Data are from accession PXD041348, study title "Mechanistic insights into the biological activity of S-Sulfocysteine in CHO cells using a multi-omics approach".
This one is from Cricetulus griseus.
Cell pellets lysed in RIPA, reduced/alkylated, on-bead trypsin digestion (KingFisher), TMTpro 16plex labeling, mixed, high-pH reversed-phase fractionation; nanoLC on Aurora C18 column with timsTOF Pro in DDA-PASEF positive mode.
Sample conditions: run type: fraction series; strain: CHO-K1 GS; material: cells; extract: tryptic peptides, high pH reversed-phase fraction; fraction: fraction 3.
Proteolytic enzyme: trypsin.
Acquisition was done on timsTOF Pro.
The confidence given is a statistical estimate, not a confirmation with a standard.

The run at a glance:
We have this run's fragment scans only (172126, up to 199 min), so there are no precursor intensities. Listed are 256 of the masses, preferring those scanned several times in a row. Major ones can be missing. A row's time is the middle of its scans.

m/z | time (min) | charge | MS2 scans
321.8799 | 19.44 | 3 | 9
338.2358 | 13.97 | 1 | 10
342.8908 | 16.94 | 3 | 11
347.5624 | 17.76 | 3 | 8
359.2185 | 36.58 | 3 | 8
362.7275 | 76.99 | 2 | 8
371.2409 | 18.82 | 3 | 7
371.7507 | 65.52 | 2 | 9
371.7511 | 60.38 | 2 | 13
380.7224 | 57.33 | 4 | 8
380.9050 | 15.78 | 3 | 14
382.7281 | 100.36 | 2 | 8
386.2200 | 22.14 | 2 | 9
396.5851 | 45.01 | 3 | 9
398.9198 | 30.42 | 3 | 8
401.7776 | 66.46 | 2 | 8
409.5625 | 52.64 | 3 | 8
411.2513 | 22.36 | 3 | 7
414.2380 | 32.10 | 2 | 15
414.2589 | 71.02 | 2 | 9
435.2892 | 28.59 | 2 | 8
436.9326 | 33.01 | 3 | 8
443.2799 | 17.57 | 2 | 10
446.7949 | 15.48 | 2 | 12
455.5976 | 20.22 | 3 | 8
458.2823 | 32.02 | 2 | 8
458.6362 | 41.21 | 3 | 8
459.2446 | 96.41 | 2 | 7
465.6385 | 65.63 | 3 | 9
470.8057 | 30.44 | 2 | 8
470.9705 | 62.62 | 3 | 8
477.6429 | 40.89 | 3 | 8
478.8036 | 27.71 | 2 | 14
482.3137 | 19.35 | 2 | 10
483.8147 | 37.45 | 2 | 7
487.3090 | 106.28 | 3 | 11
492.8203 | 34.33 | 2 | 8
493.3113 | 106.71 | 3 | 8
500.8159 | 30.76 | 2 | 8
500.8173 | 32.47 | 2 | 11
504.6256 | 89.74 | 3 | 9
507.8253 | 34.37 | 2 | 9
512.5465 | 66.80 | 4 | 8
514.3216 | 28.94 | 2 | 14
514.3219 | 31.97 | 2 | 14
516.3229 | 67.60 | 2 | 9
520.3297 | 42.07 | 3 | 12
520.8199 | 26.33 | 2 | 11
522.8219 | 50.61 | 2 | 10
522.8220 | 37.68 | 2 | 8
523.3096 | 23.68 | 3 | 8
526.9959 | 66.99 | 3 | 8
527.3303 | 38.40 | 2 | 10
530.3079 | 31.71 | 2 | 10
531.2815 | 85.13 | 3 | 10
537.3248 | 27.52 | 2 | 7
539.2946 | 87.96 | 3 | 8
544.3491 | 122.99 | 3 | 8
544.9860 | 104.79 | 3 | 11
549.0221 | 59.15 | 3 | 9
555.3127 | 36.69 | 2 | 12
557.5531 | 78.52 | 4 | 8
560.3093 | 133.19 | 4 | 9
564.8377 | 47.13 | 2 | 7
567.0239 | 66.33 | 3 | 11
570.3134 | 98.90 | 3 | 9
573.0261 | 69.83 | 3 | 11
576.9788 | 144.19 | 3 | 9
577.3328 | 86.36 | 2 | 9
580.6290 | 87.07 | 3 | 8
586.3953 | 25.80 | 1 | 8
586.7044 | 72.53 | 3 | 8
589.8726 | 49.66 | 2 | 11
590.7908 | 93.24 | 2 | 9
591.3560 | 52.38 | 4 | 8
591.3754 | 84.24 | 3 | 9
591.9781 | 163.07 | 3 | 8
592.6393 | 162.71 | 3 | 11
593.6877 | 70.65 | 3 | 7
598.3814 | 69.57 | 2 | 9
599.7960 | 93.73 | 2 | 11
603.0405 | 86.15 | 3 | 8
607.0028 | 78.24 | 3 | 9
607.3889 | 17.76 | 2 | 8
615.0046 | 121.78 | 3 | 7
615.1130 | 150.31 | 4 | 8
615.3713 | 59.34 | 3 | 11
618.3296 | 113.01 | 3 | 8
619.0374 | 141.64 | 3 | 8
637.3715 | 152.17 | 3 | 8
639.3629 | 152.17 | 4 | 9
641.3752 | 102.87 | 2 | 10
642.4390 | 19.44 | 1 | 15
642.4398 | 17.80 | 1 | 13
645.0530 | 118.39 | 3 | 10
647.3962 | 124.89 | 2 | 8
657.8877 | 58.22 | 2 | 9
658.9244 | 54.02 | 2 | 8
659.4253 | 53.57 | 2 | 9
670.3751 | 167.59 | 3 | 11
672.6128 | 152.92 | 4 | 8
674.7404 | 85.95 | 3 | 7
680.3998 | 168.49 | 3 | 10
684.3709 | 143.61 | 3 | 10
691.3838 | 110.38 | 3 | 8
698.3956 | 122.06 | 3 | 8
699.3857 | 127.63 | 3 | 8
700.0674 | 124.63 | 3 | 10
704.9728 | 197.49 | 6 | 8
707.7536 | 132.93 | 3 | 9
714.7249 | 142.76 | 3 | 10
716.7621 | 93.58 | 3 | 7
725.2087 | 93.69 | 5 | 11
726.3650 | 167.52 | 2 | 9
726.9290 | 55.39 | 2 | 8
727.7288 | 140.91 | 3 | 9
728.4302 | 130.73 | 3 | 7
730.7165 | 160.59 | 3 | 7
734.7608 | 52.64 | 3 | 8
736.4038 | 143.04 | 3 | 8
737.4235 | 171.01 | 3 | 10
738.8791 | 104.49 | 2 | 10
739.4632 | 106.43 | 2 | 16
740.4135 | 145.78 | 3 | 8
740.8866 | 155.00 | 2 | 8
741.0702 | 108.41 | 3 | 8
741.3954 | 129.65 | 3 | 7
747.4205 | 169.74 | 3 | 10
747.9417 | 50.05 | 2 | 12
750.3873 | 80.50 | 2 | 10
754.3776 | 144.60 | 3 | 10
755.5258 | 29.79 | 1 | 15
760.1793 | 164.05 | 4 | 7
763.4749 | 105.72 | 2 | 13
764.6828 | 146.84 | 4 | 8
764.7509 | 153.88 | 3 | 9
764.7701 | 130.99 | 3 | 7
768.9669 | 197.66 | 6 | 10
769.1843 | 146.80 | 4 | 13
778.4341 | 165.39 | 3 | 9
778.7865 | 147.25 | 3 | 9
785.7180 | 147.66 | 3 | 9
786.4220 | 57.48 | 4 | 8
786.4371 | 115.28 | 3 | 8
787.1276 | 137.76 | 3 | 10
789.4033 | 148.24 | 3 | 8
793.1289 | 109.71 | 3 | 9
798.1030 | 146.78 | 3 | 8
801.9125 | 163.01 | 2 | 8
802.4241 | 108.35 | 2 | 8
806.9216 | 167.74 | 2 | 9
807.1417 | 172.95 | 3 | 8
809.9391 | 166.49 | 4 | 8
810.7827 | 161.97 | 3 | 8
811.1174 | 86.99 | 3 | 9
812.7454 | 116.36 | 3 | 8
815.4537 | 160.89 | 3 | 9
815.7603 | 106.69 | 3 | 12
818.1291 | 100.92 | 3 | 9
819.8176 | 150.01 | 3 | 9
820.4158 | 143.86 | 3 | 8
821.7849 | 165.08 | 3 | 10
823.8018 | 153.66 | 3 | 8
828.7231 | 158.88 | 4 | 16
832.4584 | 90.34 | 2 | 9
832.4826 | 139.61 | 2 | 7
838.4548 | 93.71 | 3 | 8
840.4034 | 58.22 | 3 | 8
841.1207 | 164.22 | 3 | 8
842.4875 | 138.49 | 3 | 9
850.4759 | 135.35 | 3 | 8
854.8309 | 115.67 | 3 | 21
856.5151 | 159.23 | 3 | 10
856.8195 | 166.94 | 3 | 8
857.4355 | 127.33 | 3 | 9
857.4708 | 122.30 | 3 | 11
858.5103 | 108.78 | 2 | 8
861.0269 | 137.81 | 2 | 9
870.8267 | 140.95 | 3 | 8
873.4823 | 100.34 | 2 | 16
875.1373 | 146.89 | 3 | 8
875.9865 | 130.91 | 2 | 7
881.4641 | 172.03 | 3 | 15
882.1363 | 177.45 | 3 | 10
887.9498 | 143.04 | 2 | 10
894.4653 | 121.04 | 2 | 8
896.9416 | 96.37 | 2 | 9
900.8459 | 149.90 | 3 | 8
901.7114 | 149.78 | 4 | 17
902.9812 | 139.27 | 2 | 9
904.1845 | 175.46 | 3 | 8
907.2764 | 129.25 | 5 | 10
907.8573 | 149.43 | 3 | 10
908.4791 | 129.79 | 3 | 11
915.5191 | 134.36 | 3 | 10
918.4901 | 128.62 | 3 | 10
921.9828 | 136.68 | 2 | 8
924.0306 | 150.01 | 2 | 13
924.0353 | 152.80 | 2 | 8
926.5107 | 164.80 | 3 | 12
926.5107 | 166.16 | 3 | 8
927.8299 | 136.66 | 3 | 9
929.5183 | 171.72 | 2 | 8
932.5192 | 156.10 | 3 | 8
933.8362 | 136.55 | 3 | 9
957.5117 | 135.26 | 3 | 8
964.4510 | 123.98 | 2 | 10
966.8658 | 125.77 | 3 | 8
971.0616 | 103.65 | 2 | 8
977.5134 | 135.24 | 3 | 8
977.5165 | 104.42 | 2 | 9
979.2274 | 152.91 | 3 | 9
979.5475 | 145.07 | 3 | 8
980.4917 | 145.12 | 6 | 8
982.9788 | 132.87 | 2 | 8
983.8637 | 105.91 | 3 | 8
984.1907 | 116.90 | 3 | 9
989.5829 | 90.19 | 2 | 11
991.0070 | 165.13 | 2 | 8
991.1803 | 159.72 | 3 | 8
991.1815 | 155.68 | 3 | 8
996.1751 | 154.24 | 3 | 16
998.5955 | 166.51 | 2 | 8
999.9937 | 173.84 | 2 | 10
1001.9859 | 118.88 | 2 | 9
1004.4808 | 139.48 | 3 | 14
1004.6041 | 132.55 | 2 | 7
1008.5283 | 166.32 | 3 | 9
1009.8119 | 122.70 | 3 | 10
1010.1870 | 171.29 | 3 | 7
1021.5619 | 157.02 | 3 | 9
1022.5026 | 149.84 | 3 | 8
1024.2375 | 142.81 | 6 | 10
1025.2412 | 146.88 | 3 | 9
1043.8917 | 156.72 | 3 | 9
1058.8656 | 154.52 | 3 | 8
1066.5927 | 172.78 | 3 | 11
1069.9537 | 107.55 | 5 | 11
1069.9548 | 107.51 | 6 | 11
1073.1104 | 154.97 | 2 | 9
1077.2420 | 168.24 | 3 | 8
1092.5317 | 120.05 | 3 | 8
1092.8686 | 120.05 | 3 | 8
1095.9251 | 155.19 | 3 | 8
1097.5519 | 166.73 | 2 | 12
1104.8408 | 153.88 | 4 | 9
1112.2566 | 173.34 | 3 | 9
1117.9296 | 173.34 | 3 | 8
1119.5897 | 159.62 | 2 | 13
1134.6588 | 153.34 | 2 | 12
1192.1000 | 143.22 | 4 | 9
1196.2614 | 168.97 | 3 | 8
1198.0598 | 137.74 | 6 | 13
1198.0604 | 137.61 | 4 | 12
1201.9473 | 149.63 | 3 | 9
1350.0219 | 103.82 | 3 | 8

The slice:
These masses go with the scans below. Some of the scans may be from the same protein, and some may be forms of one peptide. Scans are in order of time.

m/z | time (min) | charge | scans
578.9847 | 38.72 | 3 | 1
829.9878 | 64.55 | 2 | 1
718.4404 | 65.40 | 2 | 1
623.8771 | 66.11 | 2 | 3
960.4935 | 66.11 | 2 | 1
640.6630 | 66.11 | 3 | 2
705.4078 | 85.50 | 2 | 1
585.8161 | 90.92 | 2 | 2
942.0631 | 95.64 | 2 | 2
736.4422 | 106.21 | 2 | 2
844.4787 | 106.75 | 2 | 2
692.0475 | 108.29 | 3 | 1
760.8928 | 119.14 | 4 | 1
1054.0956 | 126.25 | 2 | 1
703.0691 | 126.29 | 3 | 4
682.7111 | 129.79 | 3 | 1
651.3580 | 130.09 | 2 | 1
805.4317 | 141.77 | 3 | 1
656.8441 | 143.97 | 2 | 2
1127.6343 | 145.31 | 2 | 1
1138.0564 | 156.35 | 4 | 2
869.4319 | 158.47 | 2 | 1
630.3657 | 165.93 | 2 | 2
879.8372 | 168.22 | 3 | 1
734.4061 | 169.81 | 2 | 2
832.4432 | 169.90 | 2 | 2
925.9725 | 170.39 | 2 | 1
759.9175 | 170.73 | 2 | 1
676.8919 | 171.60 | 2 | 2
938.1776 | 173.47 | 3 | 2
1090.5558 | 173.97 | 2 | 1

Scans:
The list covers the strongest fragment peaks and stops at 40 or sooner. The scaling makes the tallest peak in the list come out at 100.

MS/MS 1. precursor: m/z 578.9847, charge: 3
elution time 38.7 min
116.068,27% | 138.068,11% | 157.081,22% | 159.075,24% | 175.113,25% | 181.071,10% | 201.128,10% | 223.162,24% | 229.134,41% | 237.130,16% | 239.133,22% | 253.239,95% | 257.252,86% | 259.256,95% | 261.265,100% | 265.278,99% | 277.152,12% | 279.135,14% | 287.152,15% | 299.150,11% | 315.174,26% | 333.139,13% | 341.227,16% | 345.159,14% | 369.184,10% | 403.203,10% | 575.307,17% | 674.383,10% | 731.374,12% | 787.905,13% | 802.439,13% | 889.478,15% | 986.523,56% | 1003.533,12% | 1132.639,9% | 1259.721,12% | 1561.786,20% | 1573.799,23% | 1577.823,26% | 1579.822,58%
Putative IDs:
  [TMTpro]-NSSRPSQVVAETR 90%
Source protein: a variant or close relative of Elongation factor 2 (EEF2, P09445)
Matched peaks:
ion	m/z
y5	575.307
y6	674.383
y7	802.439
y8	889.478
y9	986.523
b9	1259.721

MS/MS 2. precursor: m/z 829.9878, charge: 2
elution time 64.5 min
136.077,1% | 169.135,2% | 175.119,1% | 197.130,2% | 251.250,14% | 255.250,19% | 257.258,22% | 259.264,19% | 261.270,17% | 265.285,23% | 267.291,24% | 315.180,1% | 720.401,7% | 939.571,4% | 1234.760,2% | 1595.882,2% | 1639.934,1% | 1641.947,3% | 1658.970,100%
Putative IDs:
  [TMTpro]-K[TMTpro]SDPVVSYR 90%
Source protein: Elongation factor 2 (EEF2, P09445)
Matched peaks:
ion	m/z
y1	175.119
y6	720.401
b3	939.571
b6	1234.760
parent	1658.970
Y immonium	136.077

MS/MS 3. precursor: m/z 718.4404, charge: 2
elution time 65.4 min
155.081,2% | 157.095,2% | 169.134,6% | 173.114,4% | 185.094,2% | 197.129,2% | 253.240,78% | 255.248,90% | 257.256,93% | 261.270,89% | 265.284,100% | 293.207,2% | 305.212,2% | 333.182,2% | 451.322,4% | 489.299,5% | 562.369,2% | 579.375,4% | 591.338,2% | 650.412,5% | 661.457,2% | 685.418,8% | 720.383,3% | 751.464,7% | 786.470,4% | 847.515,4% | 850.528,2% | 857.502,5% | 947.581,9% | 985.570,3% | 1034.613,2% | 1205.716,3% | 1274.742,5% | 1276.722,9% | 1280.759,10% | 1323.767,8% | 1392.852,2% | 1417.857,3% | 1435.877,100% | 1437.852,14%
Putative IDs:
  [TMTpro]-PSPVTAQK[TMTpro] 90%
Source protein: Elongation factor 2 (EEF2, P09445)
Matched peaks:
ion	m/z
y1	451.322
y2	579.375
y3	650.412
y4	751.464
y5	850.528
y6	947.581
y7	1034.613
b2	489.299
b4	685.418
b5	786.470
b6	857.502
b7	985.570
parent	1435.877
tag ion	305.212

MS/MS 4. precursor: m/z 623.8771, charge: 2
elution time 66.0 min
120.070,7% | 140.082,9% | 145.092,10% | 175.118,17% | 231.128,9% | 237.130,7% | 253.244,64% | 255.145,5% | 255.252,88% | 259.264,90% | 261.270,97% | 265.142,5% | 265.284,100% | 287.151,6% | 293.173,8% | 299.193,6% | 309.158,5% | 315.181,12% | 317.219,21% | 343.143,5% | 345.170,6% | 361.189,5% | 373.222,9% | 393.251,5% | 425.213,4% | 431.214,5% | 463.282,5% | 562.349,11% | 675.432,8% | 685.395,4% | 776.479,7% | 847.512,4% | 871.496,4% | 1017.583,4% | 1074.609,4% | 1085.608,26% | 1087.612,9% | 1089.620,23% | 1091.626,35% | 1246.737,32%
Putative IDs:
  [TMTpro]-ASVLTAQPR 90%
Source protein: Elongation factor 2 (EEF2, P09445)
Matched peaks:
ion	m/z
y1	175.118
y6	685.395
y8	871.496
b2	463.282
b3	562.349
b4	675.432
b5	776.479
b6	847.512
y2-17	255.145
parent	1246.737

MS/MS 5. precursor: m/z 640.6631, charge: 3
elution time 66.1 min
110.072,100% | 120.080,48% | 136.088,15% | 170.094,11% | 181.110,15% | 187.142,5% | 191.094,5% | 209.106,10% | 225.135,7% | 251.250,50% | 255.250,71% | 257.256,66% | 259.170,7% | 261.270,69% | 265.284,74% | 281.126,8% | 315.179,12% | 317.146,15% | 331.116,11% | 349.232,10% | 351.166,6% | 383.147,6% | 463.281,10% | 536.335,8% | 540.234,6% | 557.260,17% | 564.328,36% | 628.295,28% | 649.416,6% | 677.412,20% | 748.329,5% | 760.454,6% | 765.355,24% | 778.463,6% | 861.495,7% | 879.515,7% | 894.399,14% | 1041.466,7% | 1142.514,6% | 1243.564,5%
Putative IDs:
  [TMTpro]-TGTITTFEHAHNMR 99%
Source protein: Elongation factor 2 (EEF2, P09445)
Matched peaks:
ion	m/z
y4	557.260
y5	628.295
y6	765.355
y7	894.399
y8	1041.466
y9	1142.514
y10	1243.564
b2	463.281
b3	564.328
b4	677.412
b5	778.463
b6	879.515
y4-17	540.234
y6-17	748.329
b5-18	760.454
b6-18	861.495
a3	536.335
a4	649.416
int HNM	383.147
H immonium	110.072
F immonium	120.080

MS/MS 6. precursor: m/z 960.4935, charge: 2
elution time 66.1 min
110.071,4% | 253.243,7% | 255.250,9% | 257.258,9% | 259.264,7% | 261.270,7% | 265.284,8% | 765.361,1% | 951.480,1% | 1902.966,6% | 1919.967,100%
Putative IDs:
  [TMTpro]-TGTITTFEHAHNMR 60%
Source protein: Elongation factor 2 (EEF2, P09445), if the peptide is right
Matched peaks:
ion	m/z
y6	765.361
parent-18(2+)	951.480
parent	1919.967
H immonium	110.071

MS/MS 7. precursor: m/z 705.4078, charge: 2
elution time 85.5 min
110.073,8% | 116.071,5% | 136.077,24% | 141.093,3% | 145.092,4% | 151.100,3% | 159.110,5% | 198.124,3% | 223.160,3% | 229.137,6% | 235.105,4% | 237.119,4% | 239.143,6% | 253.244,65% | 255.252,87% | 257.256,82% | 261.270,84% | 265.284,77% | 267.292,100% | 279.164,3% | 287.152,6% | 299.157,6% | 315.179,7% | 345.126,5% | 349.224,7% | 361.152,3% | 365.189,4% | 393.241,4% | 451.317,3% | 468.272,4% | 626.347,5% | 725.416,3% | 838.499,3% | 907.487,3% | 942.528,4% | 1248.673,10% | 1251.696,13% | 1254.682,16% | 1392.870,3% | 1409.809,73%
Compared with scan 4, this peptide measures about 163.06 Da heavier. Moved by the same mass: that scan's b2 to 626.347 (b3 here), b3 to 725.416 (b4 here), b4 to 838.499 (b5 here).
Putative IDs:
  [TMTpro]-YASVLTAQPR 60%
Source protein: Elongation factor 2 (EEF2, P09445), if the peptide is right
Matched peaks:
ion	m/z
y9	942.528
b3	626.347
b4	725.416
b5	838.499
parent	1409.809
Y immonium	136.077

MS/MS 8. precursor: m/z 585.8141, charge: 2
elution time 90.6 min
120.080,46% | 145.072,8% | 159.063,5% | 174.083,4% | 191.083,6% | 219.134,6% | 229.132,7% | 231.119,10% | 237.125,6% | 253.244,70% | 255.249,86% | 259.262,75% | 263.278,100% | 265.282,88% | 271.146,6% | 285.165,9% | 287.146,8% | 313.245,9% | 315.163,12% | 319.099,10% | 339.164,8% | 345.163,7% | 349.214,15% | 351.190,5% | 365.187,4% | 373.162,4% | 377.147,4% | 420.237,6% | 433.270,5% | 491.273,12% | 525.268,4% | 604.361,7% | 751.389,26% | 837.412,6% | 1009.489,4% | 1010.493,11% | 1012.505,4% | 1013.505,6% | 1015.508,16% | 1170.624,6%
Putative IDs: unassigned

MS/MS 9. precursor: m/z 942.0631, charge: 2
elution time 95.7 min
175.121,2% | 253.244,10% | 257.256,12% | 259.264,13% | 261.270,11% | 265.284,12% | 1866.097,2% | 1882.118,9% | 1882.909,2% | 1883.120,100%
Putative IDs:
  [TMTpro]-EDLYLK[TMTpro]PIQR 60%
Source protein: Elongation factor 2 (EEF2, P09445), if the peptide is right
Matched peaks:
ion	m/z
y1	175.121
parent	1883.120

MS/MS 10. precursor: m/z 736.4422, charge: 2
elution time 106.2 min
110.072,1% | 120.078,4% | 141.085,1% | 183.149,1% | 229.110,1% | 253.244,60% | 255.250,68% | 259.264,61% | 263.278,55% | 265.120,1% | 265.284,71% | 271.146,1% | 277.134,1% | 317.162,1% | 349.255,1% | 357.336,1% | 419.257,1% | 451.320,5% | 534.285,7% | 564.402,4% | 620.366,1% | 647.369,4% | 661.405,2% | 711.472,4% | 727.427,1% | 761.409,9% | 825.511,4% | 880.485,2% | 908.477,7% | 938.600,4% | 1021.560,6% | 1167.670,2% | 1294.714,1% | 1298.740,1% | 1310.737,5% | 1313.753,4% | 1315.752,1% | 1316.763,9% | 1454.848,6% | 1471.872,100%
Putative IDs:
  [TMTpro]-NDLNFIK[TMTpro] 90%
Source protein: Elongation factor 2 (EEF2, P09445)
Matched peaks:
ion	m/z
y1	451.320
y2	564.402
y3	711.472
y4	825.511
y5	938.600
b1	419.257
b2	534.285
b3	647.369
b4	761.409
b5	908.477
b6	1021.560
a5	880.485
parent-18(2+)	727.427
parent	1471.872
F immonium	120.078

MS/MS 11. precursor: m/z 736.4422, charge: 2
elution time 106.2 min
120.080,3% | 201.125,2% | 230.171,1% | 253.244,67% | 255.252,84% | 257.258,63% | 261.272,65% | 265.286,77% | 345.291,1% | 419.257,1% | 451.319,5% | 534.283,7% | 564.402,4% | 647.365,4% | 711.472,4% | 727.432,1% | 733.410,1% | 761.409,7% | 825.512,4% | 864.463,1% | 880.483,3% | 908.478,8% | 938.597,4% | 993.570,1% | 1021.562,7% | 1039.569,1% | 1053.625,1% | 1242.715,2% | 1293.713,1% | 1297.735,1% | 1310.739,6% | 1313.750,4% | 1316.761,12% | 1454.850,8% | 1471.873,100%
The same precursor as scan 10 and at about the same time. Shared peaks include that scan's b4, b5, b6, y1, y2, y3, y4 and y5.
Putative IDs:
  [TMTpro]-NDLNFIK[TMTpro] 90%
Source protein: Elongation factor 2 (EEF2, P09445)
Matched peaks:
ion	m/z
y1	451.319
y2	564.402
y3	711.472
y4	825.512
y5	938.597
y6	1053.625
b1	419.257
b2	534.283
b3	647.365
b4	761.409
b5	908.478
b6	1021.562
a4	733.410
a5	880.483
a6	993.570
parent-18(2+)	727.432
parent	1471.873
F immonium	120.080

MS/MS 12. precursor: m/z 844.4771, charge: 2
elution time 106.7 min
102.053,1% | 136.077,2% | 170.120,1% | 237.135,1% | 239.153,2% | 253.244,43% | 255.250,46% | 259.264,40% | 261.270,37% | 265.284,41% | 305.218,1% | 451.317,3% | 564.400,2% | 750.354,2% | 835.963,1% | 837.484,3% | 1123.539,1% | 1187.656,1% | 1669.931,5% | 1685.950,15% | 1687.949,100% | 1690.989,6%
Relative to scan 10, this peptide measures about 216.07 Da heavier. Shared peaks include scan 10's y1 and y2. Shifted by that mass: scan 10's b2 to 750.354 (b4 here).
Putative IDs:
  [TMTpro]-SENDLNFIK[TMTpro] 65%
Source protein: Elongation factor 2 (EEF2, P09445), if the peptide is right
Matched peaks:
ion	m/z
y1	451.317
y2	564.400
b4	750.354
parent-17(2+)	835.963
parent	1687.949

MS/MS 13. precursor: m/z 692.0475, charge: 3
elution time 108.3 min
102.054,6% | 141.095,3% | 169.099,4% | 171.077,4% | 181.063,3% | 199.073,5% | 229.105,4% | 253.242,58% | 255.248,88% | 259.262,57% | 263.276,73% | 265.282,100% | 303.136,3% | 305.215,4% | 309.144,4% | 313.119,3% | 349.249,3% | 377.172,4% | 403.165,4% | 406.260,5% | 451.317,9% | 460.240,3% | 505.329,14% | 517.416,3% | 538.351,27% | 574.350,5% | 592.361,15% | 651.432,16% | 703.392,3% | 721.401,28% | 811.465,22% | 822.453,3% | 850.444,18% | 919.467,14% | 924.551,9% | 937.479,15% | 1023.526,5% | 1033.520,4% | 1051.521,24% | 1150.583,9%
Putative IDs:
  [TMTpro]-TVSEESNVLC[Carbamidomethyl]LSK[TMTpro] 99%
Source protein: Elongation factor 2 (EEF2, P09445)
Matched peaks:
ion	m/z
y1	451.317
y2	538.351
y3	651.432
y4	811.465
y5	924.551
b1	406.260
b2	505.329
b3	592.361
b4	721.401
b5	850.444
b6	937.479
b7	1051.521
b8	1150.583
b3-18	574.350
b4-18	703.392
b6-18	919.467
b7-18	1033.520
a5	822.453
a7	1023.526
E immonium	102.054
tag ion	305.215

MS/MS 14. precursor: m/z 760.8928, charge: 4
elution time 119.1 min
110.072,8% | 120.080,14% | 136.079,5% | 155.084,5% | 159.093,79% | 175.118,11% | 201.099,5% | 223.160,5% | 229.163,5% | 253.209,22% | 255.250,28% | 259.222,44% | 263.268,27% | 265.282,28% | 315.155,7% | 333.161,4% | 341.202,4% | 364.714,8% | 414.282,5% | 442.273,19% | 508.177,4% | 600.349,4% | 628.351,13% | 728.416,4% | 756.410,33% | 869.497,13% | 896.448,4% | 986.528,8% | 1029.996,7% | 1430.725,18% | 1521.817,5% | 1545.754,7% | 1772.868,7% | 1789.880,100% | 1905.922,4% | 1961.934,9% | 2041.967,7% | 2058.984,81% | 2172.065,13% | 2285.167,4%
Putative IDs:
  [TMTpro]-HWQILPGDPFDNSSRPSQVVAETR 90%
Source protein: a variant or close relative of Elongation factor 2 (EEF2, P09445)
Matched peaks:
ion	m/z
y1	175.118
y9	986.528
y13	1430.725
y14	1545.754
y16	1789.880
y18	1961.934
y19	2058.984
y19(2+)	1029.996
y20	2172.065
y21	2285.167
b1	442.273
b2	628.351
b3	756.410
b4	869.497
y16-17	1772.868
y19-17	2041.967
a1	414.282
a2	600.349
a3	728.416
H immonium	110.072
F immonium	120.080
W immonium	159.093

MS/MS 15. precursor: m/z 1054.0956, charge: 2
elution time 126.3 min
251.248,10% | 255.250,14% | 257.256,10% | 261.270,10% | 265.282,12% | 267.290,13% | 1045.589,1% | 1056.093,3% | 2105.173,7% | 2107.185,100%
Putative IDs:
  [TMTpro]-GPDGTGPNILTDITK[TMTpro] 60%
Source protein: Elongation factor 2 (EEF2, P09445), if the peptide is right
Matched peaks:
ion	m/z
parent-17(2+)	1045.589
parent	2107.185

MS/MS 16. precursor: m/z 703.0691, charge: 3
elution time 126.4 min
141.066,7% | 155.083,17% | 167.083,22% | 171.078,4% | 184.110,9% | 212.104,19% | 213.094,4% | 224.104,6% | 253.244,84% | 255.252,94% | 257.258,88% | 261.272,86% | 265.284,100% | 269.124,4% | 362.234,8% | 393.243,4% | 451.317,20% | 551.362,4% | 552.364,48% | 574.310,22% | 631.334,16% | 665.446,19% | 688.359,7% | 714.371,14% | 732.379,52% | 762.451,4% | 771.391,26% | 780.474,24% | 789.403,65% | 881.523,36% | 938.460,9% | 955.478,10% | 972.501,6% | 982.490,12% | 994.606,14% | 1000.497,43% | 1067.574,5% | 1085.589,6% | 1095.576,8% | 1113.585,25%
Putative IDs:
  [TMTpro]-GPDGTGPNILTDITK[TMTpro] 99%
Source protein: Elongation factor 2 (EEF2, P09445)
Matched peaks:
ion	m/z
y1	451.317
y2	552.364
y3	665.446
y4	780.474
y5	881.523
y6	994.606
b1	362.234
b3	574.310
b4	631.334
b5	732.379
b6	789.403
b8	1000.497
b9	1113.585
b5-18	714.371
b6-18	771.391
b8-18	982.490
b9-18	1095.576
a8	972.501
a9	1085.589
int PN	212.104
int GPN	269.124

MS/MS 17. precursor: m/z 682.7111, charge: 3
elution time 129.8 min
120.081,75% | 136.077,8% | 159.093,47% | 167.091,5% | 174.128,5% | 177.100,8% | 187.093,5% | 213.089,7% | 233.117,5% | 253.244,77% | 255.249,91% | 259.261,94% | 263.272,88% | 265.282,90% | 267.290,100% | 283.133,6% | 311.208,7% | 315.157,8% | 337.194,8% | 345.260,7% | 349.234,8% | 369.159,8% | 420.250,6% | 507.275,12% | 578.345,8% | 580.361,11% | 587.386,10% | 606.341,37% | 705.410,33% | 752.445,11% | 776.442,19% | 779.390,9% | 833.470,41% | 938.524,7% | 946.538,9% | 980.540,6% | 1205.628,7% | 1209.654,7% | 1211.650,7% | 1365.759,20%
Putative IDs:
  [TMTpro]-DSVVAGFQWATK[TMTpro]E 99%
Source protein: Elongation factor 2 (EEF2, P09445)
Matched peaks:
ion	m/z
y2	580.361
y4	752.445
y5	938.524
b2	507.275
b3	606.341
b4	705.410
b5	776.442
b6	833.470
b7	980.540
a3	578.345
F immonium	120.081
W immonium	159.093

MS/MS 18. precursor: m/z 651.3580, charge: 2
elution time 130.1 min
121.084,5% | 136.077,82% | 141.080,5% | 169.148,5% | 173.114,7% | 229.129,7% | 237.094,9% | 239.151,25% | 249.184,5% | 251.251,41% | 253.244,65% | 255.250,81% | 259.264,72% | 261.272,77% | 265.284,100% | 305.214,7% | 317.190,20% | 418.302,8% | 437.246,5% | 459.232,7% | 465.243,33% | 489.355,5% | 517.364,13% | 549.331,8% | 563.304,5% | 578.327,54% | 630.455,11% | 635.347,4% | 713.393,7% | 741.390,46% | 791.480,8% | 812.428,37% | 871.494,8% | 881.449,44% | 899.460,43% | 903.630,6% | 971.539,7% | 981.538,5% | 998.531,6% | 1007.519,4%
Putative IDs:
  [TMTpro]-C[Carbamidomethyl]LYASVLTA 98%
Source protein: Elongation factor 2 (EEF2, P09445)
Matched peaks:
ion	m/z
b1	465.243
b2	578.327
b3	741.390
b4	812.428
b5	899.460
b6	998.531
b5-18	881.449
a1	437.246
a3	713.393
Y immonium	136.077
tag ion	305.214

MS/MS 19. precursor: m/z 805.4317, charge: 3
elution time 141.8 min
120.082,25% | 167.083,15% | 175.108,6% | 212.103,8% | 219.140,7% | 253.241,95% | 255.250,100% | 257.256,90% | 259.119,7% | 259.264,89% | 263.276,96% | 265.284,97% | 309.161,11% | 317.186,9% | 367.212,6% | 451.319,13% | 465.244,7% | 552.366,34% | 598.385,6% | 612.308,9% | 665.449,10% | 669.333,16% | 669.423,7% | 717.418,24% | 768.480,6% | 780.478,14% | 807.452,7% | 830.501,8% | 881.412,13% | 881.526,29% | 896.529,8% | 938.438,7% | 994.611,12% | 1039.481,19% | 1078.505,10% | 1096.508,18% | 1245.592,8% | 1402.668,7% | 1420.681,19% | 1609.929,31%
Compared with scan 16, the neutral mass is about 307.09 Da heavier. Recurring here: that scan's y1, y2, y3, y4, y5 and y6. Shifted by that mass: that scan's b1 to 669.333 (b3 here), b3 to 881.412 (b5 here), b4 to 938.438 (b6 here), b5 to 1039.481 (b7 here), b6 to 1096.508 (b8 here).
Putative IDs:
  [TMTpro]-C[Carbamidomethyl]FGPDGTGPNILTDITK[TMTpro] 99%
Source protein: Elongation factor 2 (EEF2, P09445)
Matched peaks:
ion	m/z
y1	451.319
y2	552.366
y3	665.449
y4	780.478
y5	881.526
y6	994.611
b1	465.244
b2	612.308
b3	669.333
b5	881.412
b6	938.438
b7	1039.481
b8	1096.508
b11	1420.681
b11-18	1402.668
F immonium	120.082

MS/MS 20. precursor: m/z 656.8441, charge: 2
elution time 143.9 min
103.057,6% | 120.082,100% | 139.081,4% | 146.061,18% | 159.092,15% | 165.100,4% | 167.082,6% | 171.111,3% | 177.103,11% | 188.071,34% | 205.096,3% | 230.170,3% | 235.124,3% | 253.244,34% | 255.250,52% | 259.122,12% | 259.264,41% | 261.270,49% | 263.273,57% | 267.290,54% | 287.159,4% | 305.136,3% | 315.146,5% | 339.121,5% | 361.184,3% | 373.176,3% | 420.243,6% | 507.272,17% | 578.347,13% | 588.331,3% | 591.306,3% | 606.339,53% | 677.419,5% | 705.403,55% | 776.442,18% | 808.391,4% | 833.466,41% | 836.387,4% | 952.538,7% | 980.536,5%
Compared with scan 17, the neutral mass is about 733.44 Da lighter. Shared peaks include that scan's b2, b3, b4, b5, b6 and b7.
Putative IDs:
  [TMTpro]-DSVVAGFQW 99%
Source protein: Elongation factor 2 (EEF2, P09445)
Matched peaks:
ion	m/z
y1	205.096
b1	420.243
b2	507.272
b3	606.339
b4	705.403
b5	776.442
b6	833.466
b7	980.536
y2-18	315.146
b3-18	588.331
a3	578.347
a7	952.538
int VA	171.111
F immonium	120.082
W immonium	159.092

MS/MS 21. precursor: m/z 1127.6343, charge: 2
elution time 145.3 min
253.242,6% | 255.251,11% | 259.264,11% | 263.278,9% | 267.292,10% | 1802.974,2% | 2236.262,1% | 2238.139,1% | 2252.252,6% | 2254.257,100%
Putative IDs:
  [TMTpro]-FGPDGTGPNILTDITK[TMTpro] 60%
Source protein: Elongation factor 2 (EEF2, P09445), if the peptide is right
Matched peaks:
ion	m/z
y15	1802.974
parent	2254.257

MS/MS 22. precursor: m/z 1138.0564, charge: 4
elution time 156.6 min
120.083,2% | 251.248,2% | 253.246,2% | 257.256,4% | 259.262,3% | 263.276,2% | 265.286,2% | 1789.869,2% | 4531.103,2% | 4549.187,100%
Putative IDs:
  [TMTpro]-SNTGGQAFPQC[Carbamidomethyl]VFDHWQILPGDPFDNSSRPSQVVAETR 60%
Source protein: a variant or close relative of Elongation factor 2 (EEF2, P09445), if the peptide is right
Matched peaks:
ion	m/z
y16	1789.869
parent	4549.187
F immonium	120.083

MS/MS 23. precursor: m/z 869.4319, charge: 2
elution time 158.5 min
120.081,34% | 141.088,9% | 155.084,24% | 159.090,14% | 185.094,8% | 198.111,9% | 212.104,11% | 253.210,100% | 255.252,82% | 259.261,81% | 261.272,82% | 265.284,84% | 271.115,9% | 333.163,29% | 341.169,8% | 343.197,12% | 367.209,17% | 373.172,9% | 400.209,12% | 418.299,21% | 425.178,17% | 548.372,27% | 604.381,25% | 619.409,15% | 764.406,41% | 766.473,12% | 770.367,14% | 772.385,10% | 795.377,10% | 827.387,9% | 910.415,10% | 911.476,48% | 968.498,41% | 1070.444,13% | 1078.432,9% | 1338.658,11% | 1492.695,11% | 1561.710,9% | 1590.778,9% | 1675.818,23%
Putative IDs:
  [TMTpro]-IWC[Carbamidomethyl]FGPDGTGPNI 99%
Source protein: Elongation factor 2 (EEF2, P09445)
Matched peaks:
ion	m/z
y3	343.197
y8	770.367
y9	827.387
b1	418.299
b2	604.381
b3	764.406
b4	911.476
b5	968.498
b9	1338.658
F immonium	120.081
W immonium	159.090

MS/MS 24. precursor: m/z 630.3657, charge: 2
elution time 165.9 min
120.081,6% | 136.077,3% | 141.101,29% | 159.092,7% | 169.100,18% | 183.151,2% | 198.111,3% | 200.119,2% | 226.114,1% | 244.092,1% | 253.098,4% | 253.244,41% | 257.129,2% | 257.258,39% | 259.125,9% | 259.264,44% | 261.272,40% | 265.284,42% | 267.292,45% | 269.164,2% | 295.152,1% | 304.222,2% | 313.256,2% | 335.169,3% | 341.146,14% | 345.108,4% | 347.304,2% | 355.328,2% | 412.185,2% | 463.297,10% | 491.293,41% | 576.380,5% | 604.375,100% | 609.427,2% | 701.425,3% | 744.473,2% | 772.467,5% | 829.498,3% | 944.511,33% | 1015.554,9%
Putative IDs:
  [TMTpro]-WLPAGDALL 99%
Source protein: Elongation factor 2 (EEF2, P09445)
Matched peaks:
ion	m/z
b1	491.293
b2	604.375
b3	701.425
b4	772.467
b5	829.498
b6	944.511
b7	1015.554
a1	463.297
a2	576.380
a4	744.473
int AGD	244.092
int PAGD	341.146
int PAGDA	412.185
W immonium	159.092

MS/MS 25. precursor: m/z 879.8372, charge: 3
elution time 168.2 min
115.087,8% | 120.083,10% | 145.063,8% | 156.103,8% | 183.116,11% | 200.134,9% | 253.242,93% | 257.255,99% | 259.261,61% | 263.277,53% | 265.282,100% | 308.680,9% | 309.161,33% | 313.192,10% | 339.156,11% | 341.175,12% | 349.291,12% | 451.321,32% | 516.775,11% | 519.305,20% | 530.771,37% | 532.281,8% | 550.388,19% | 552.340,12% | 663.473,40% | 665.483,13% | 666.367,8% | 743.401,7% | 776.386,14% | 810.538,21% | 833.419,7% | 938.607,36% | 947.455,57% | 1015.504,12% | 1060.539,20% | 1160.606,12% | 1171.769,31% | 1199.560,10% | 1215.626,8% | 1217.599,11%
Putative IDs:
  [TMTpro]-DVPC[Carbamidomethyl]GNIVGLVGVDQFLVK[TMTpro] 99%
Source protein: Elongation factor 2 (EEF2, P09445)
Matched peaks:
ion	m/z
y1	451.321
y2	550.388
y3	663.473
y4	810.538
y5	938.607
b2	519.305
b4	776.386
b5	833.419
b6	947.455
b7	1060.539
F immonium	120.083

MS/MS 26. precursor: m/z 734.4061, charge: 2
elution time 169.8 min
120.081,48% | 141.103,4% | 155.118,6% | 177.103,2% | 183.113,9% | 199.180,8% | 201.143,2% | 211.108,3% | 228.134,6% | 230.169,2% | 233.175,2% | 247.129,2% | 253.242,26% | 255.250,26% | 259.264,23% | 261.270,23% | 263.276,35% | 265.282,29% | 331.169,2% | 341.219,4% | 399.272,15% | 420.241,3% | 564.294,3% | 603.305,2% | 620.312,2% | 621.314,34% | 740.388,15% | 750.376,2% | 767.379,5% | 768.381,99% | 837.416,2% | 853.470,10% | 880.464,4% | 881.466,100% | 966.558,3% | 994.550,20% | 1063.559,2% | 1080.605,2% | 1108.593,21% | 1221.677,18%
Putative IDs:
  [TMTpro]-DGSGFLINLID 99%
Source protein: Elongation factor 2 (EEF2, P09445)
Matched peaks:
ion	m/z
y2	247.129
b1	420.241
b3	564.294
b4	621.314
b5	768.381
b6	881.466
b7	994.550
b8	1108.593
b9	1221.677
b4-18	603.305
b5-18	750.376
a5	740.388
a6	853.470
a7	966.558
a8	1080.605
int IN	228.134
int LIN	341.219
F immonium	120.081

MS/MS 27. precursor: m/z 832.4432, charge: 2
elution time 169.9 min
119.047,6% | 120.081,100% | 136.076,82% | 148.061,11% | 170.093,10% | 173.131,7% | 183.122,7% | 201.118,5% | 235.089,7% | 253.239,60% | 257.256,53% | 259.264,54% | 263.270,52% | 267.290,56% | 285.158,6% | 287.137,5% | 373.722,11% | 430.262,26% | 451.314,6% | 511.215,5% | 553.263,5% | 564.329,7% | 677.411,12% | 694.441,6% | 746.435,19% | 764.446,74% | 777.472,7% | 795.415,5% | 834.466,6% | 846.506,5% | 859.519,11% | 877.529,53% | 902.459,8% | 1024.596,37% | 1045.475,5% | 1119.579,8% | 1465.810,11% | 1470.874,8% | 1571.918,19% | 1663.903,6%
Putative IDs:
  [TMTpro]-STAISLFYELSE 99%
Source protein: Elongation factor 2 (EEF2, P09445)
Matched peaks:
ion	m/z
y1	148.061
y2	235.089
b3	564.329
b4	677.411
b5	764.446
b6	877.529
b7	1024.596
b5-18	746.435
b6-18	859.519
int LFYE	553.263
F immonium	120.081
Y immonium	136.076

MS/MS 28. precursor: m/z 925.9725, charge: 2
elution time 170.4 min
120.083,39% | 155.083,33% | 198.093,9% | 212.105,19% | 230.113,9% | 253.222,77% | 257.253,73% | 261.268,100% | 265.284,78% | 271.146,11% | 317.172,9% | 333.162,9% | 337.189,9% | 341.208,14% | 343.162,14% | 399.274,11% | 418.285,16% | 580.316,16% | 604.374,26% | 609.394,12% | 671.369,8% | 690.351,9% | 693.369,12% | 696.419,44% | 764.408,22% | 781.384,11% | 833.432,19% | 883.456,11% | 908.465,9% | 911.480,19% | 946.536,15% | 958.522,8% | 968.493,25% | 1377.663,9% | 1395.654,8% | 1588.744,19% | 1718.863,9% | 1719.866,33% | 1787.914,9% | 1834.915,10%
Relative to scan 23, this peptide measures about 113.08 Da heavier. The peaks in common include that scan's b2, b3, b4 and b5. Shifted by that mass: scan 23's y8 to 883.456 (y9 here).
Putative IDs:
  [TMTpro]-IWC[Carbamidomethyl]FGPDGTGPNIL 99%
Source protein: Elongation factor 2 (EEF2, P09445)
Matched peaks:
ion	m/z
y7	671.369
y9	883.456
b2	604.374
b3	764.408
b4	911.480
b5	968.493
b10	1395.654
b13	1719.866
b10-18	1377.663
b12-18	1588.744
F immonium	120.083

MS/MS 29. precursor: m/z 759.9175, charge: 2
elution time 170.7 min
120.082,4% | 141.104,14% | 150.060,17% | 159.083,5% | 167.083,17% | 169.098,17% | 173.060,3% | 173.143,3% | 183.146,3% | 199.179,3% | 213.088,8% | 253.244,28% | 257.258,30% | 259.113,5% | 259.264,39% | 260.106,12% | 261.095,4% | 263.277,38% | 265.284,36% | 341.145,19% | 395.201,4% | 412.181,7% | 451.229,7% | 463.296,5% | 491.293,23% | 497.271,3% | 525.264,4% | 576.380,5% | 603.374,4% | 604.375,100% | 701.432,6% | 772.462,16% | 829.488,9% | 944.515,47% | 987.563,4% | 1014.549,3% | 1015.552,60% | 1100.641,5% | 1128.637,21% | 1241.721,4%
Compared with scan 24, this peptide measures about 259.10 Da heavier. Recurring here: that scan's b1, b2, b3, b4, b5, b6 and b7.
Putative IDs:
  [TMTpro]-WLPAGDALLQM 99%
Source protein: Elongation factor 2 (EEF2, P09445)
Matched peaks:
ion	m/z
y1	150.060
b1	491.293
b2	604.375
b3	701.432
b4	772.462
b5	829.488
b6	944.515
b7	1015.552
b8	1128.637
b9	1241.721
y2-18	260.106
a1	463.296
a2	576.380
a7	987.563
a8	1100.641
int PA	169.098
int PAGD	341.145
int PAGDA	412.181
int PAGDAL	525.264

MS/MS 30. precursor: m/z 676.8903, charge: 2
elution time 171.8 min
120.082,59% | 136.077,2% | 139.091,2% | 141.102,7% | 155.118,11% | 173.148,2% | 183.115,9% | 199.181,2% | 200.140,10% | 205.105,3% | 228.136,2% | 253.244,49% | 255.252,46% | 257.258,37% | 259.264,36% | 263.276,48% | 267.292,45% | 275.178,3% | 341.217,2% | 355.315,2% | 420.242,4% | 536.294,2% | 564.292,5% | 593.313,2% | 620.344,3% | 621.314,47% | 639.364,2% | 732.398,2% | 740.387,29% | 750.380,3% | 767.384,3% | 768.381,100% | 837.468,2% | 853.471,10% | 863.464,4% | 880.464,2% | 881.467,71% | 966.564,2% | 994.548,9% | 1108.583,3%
Against scan 26, this peptide measures about 115.03 Da lighter. Recurring here: that scan's b1, b3, b4, b5, b6, b7 and b8.
Putative IDs:
  [TMTpro]-DGSGFLINLI 99%
Source protein: Elongation factor 2 (EEF2, P09445)
Matched peaks:
ion	m/z
b1	420.242
b3	564.292
b4	621.314
b5	768.381
b6	881.467
b7	994.548
b8	1108.583
y3-18	341.217
a3	536.294
a5	740.387
a6	853.471
F immonium	120.082

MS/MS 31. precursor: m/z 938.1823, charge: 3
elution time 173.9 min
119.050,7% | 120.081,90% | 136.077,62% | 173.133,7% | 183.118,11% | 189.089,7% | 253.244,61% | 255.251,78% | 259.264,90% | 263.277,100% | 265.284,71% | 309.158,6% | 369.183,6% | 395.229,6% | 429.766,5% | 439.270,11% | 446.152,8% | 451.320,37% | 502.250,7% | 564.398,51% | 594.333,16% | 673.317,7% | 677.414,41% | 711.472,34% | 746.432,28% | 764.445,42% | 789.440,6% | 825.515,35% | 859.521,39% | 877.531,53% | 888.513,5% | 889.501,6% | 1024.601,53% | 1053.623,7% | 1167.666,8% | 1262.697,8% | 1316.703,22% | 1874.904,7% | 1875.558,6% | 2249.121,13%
Against scan 27, this peptide measures about 1148.65 Da heavier. The peaks in common include scan 27's b4, b5, b6 and b7.
Putative IDs:
  [TMTpro]-STAISLFYELSENDLNFIK[TMTpro] 99%
Source protein: Elongation factor 2 (EEF2, P09445)
Matched peaks:
ion	m/z
y1	451.320
y2	564.398
y3	711.472
y4	825.515
y6	1053.623
y7	1167.666
b4	677.414
b5	764.445
b6	877.531
b7	1024.601
b9	1316.703
b17	2249.121
b5-18	746.432
b6-18	859.521
int SEND	446.152
F immonium	120.081
Y immonium	136.077

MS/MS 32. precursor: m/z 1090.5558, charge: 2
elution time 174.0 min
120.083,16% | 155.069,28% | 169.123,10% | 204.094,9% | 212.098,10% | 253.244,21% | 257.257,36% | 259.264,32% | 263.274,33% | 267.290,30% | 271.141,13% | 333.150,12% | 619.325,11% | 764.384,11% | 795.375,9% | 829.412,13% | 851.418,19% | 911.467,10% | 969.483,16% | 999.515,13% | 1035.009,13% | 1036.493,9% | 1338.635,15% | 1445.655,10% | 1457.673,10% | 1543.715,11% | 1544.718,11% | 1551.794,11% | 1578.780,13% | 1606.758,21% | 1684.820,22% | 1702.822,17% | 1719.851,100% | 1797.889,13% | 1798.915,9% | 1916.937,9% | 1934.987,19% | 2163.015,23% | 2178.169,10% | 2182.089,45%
Putative IDs:
  [TMTpro]-IWC[Carbamidomethyl]FGPDGTGPNILTDI 40%
Source protein: Elongation factor 2 (EEF2, P09445), if the peptide is right
Matched peaks:
ion	m/z
b4	911.467
b9	1338.635
b12	1606.758
b13	1719.851
b13-17	1702.822
b15-17	1916.937
F immonium	120.083

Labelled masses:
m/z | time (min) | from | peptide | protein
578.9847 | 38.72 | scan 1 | [TMTpro]-NSSRPSQVVAETR | a variant or close relative of EEF2
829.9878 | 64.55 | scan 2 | [TMTpro]-K[TMTpro]SDPVVSYR | EEF2
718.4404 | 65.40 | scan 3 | [TMTpro]-PSPVTAQK[TMTpro] | EEF2
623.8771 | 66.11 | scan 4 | [TMTpro]-ASVLTAQPR | EEF2
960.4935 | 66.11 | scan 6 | [TMTpro]-TGTITTFEHAHNMR (uncertain) | EEF2, if the peptide is right
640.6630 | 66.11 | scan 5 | [TMTpro]-TGTITTFEHAHNMR | EEF2
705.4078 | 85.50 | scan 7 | [TMTpro]-YASVLTAQPR (uncertain) | EEF2, if the peptide is right
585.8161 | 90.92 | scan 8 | unknown | -
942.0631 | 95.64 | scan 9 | [TMTpro]-EDLYLK[TMTpro]PIQR (uncertain) | EEF2, if the peptide is right
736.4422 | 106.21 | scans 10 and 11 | [TMTpro]-NDLNFIK[TMTpro] | EEF2
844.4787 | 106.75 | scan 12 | [TMTpro]-SENDLNFIK[TMTpro] (uncertain) | EEF2, if the peptide is right
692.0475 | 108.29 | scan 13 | [TMTpro]-TVSEESNVLC[Carbamidomethyl]LSK[TMTpro] | EEF2
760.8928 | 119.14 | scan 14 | [TMTpro]-HWQILPGDPFDNSSRPSQVVAETR | a variant or close relative of EEF2
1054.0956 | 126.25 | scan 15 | [TMTpro]-GPDGTGPNILTDITK[TMTpro] (uncertain) | EEF2, if the peptide is right
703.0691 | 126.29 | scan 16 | [TMTpro]-GPDGTGPNILTDITK[TMTpro] | EEF2
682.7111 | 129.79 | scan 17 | [TMTpro]-DSVVAGFQWATK[TMTpro]E | EEF2
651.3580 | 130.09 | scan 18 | [TMTpro]-C[Carbamidomethyl]LYASVLTA | EEF2
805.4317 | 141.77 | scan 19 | [TMTpro]-C[Carbamidomethyl]FGPDGTGPNILTDITK[TMTpro] | EEF2
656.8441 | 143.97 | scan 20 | [TMTpro]-DSVVAGFQW | EEF2
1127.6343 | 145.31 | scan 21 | [TMTpro]-FGPDGTGPNILTDITK[TMTpro] (uncertain) | EEF2, if the peptide is right
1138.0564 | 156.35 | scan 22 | [TMTpro]-SNTGGQAFPQC[Carbamidomethyl]VFDHWQILPGDPFDNSSRPSQVVAETR (uncertain) | a variant or close relative of EEF2, if the peptide is right
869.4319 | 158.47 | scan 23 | [TMTpro]-IWC[Carbamidomethyl]FGPDGTGPNI | EEF2
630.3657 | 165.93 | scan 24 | [TMTpro]-WLPAGDALL | EEF2
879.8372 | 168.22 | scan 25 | [TMTpro]-DVPC[Carbamidomethyl]GNIVGLVGVDQFLVK[TMTpro] | EEF2
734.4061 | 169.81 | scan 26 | [TMTpro]-DGSGFLINLID | EEF2
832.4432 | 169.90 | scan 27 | [TMTpro]-STAISLFYELSE | EEF2
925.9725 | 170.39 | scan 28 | [TMTpro]-IWC[Carbamidomethyl]FGPDGTGPNIL | EEF2
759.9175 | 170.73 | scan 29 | [TMTpro]-WLPAGDALLQM | EEF2
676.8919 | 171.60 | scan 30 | [TMTpro]-DGSGFLINLI | EEF2
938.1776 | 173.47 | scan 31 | [TMTpro]-STAISLFYELSENDLNFIK[TMTpro] | EEF2
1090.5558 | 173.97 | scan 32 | [TMTpro]-IWC[Carbamidomethyl]FGPDGTGPNILTDI (only a guess) | EEF2, if the peptide is right

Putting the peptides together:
- Scans 1, 2, 3, 4, 5, 10, 11, 13, 14, 16, 17, 18, 19, 20, 23, 24, 25, 26, 27, 28, 29, 30 and 31: 22 peptides of Elongation factor 2 (EEF2, P09445) or of its close relatives. Scans 6, 7, 9, 12, 15, 21, 22 and 32 may belong here too.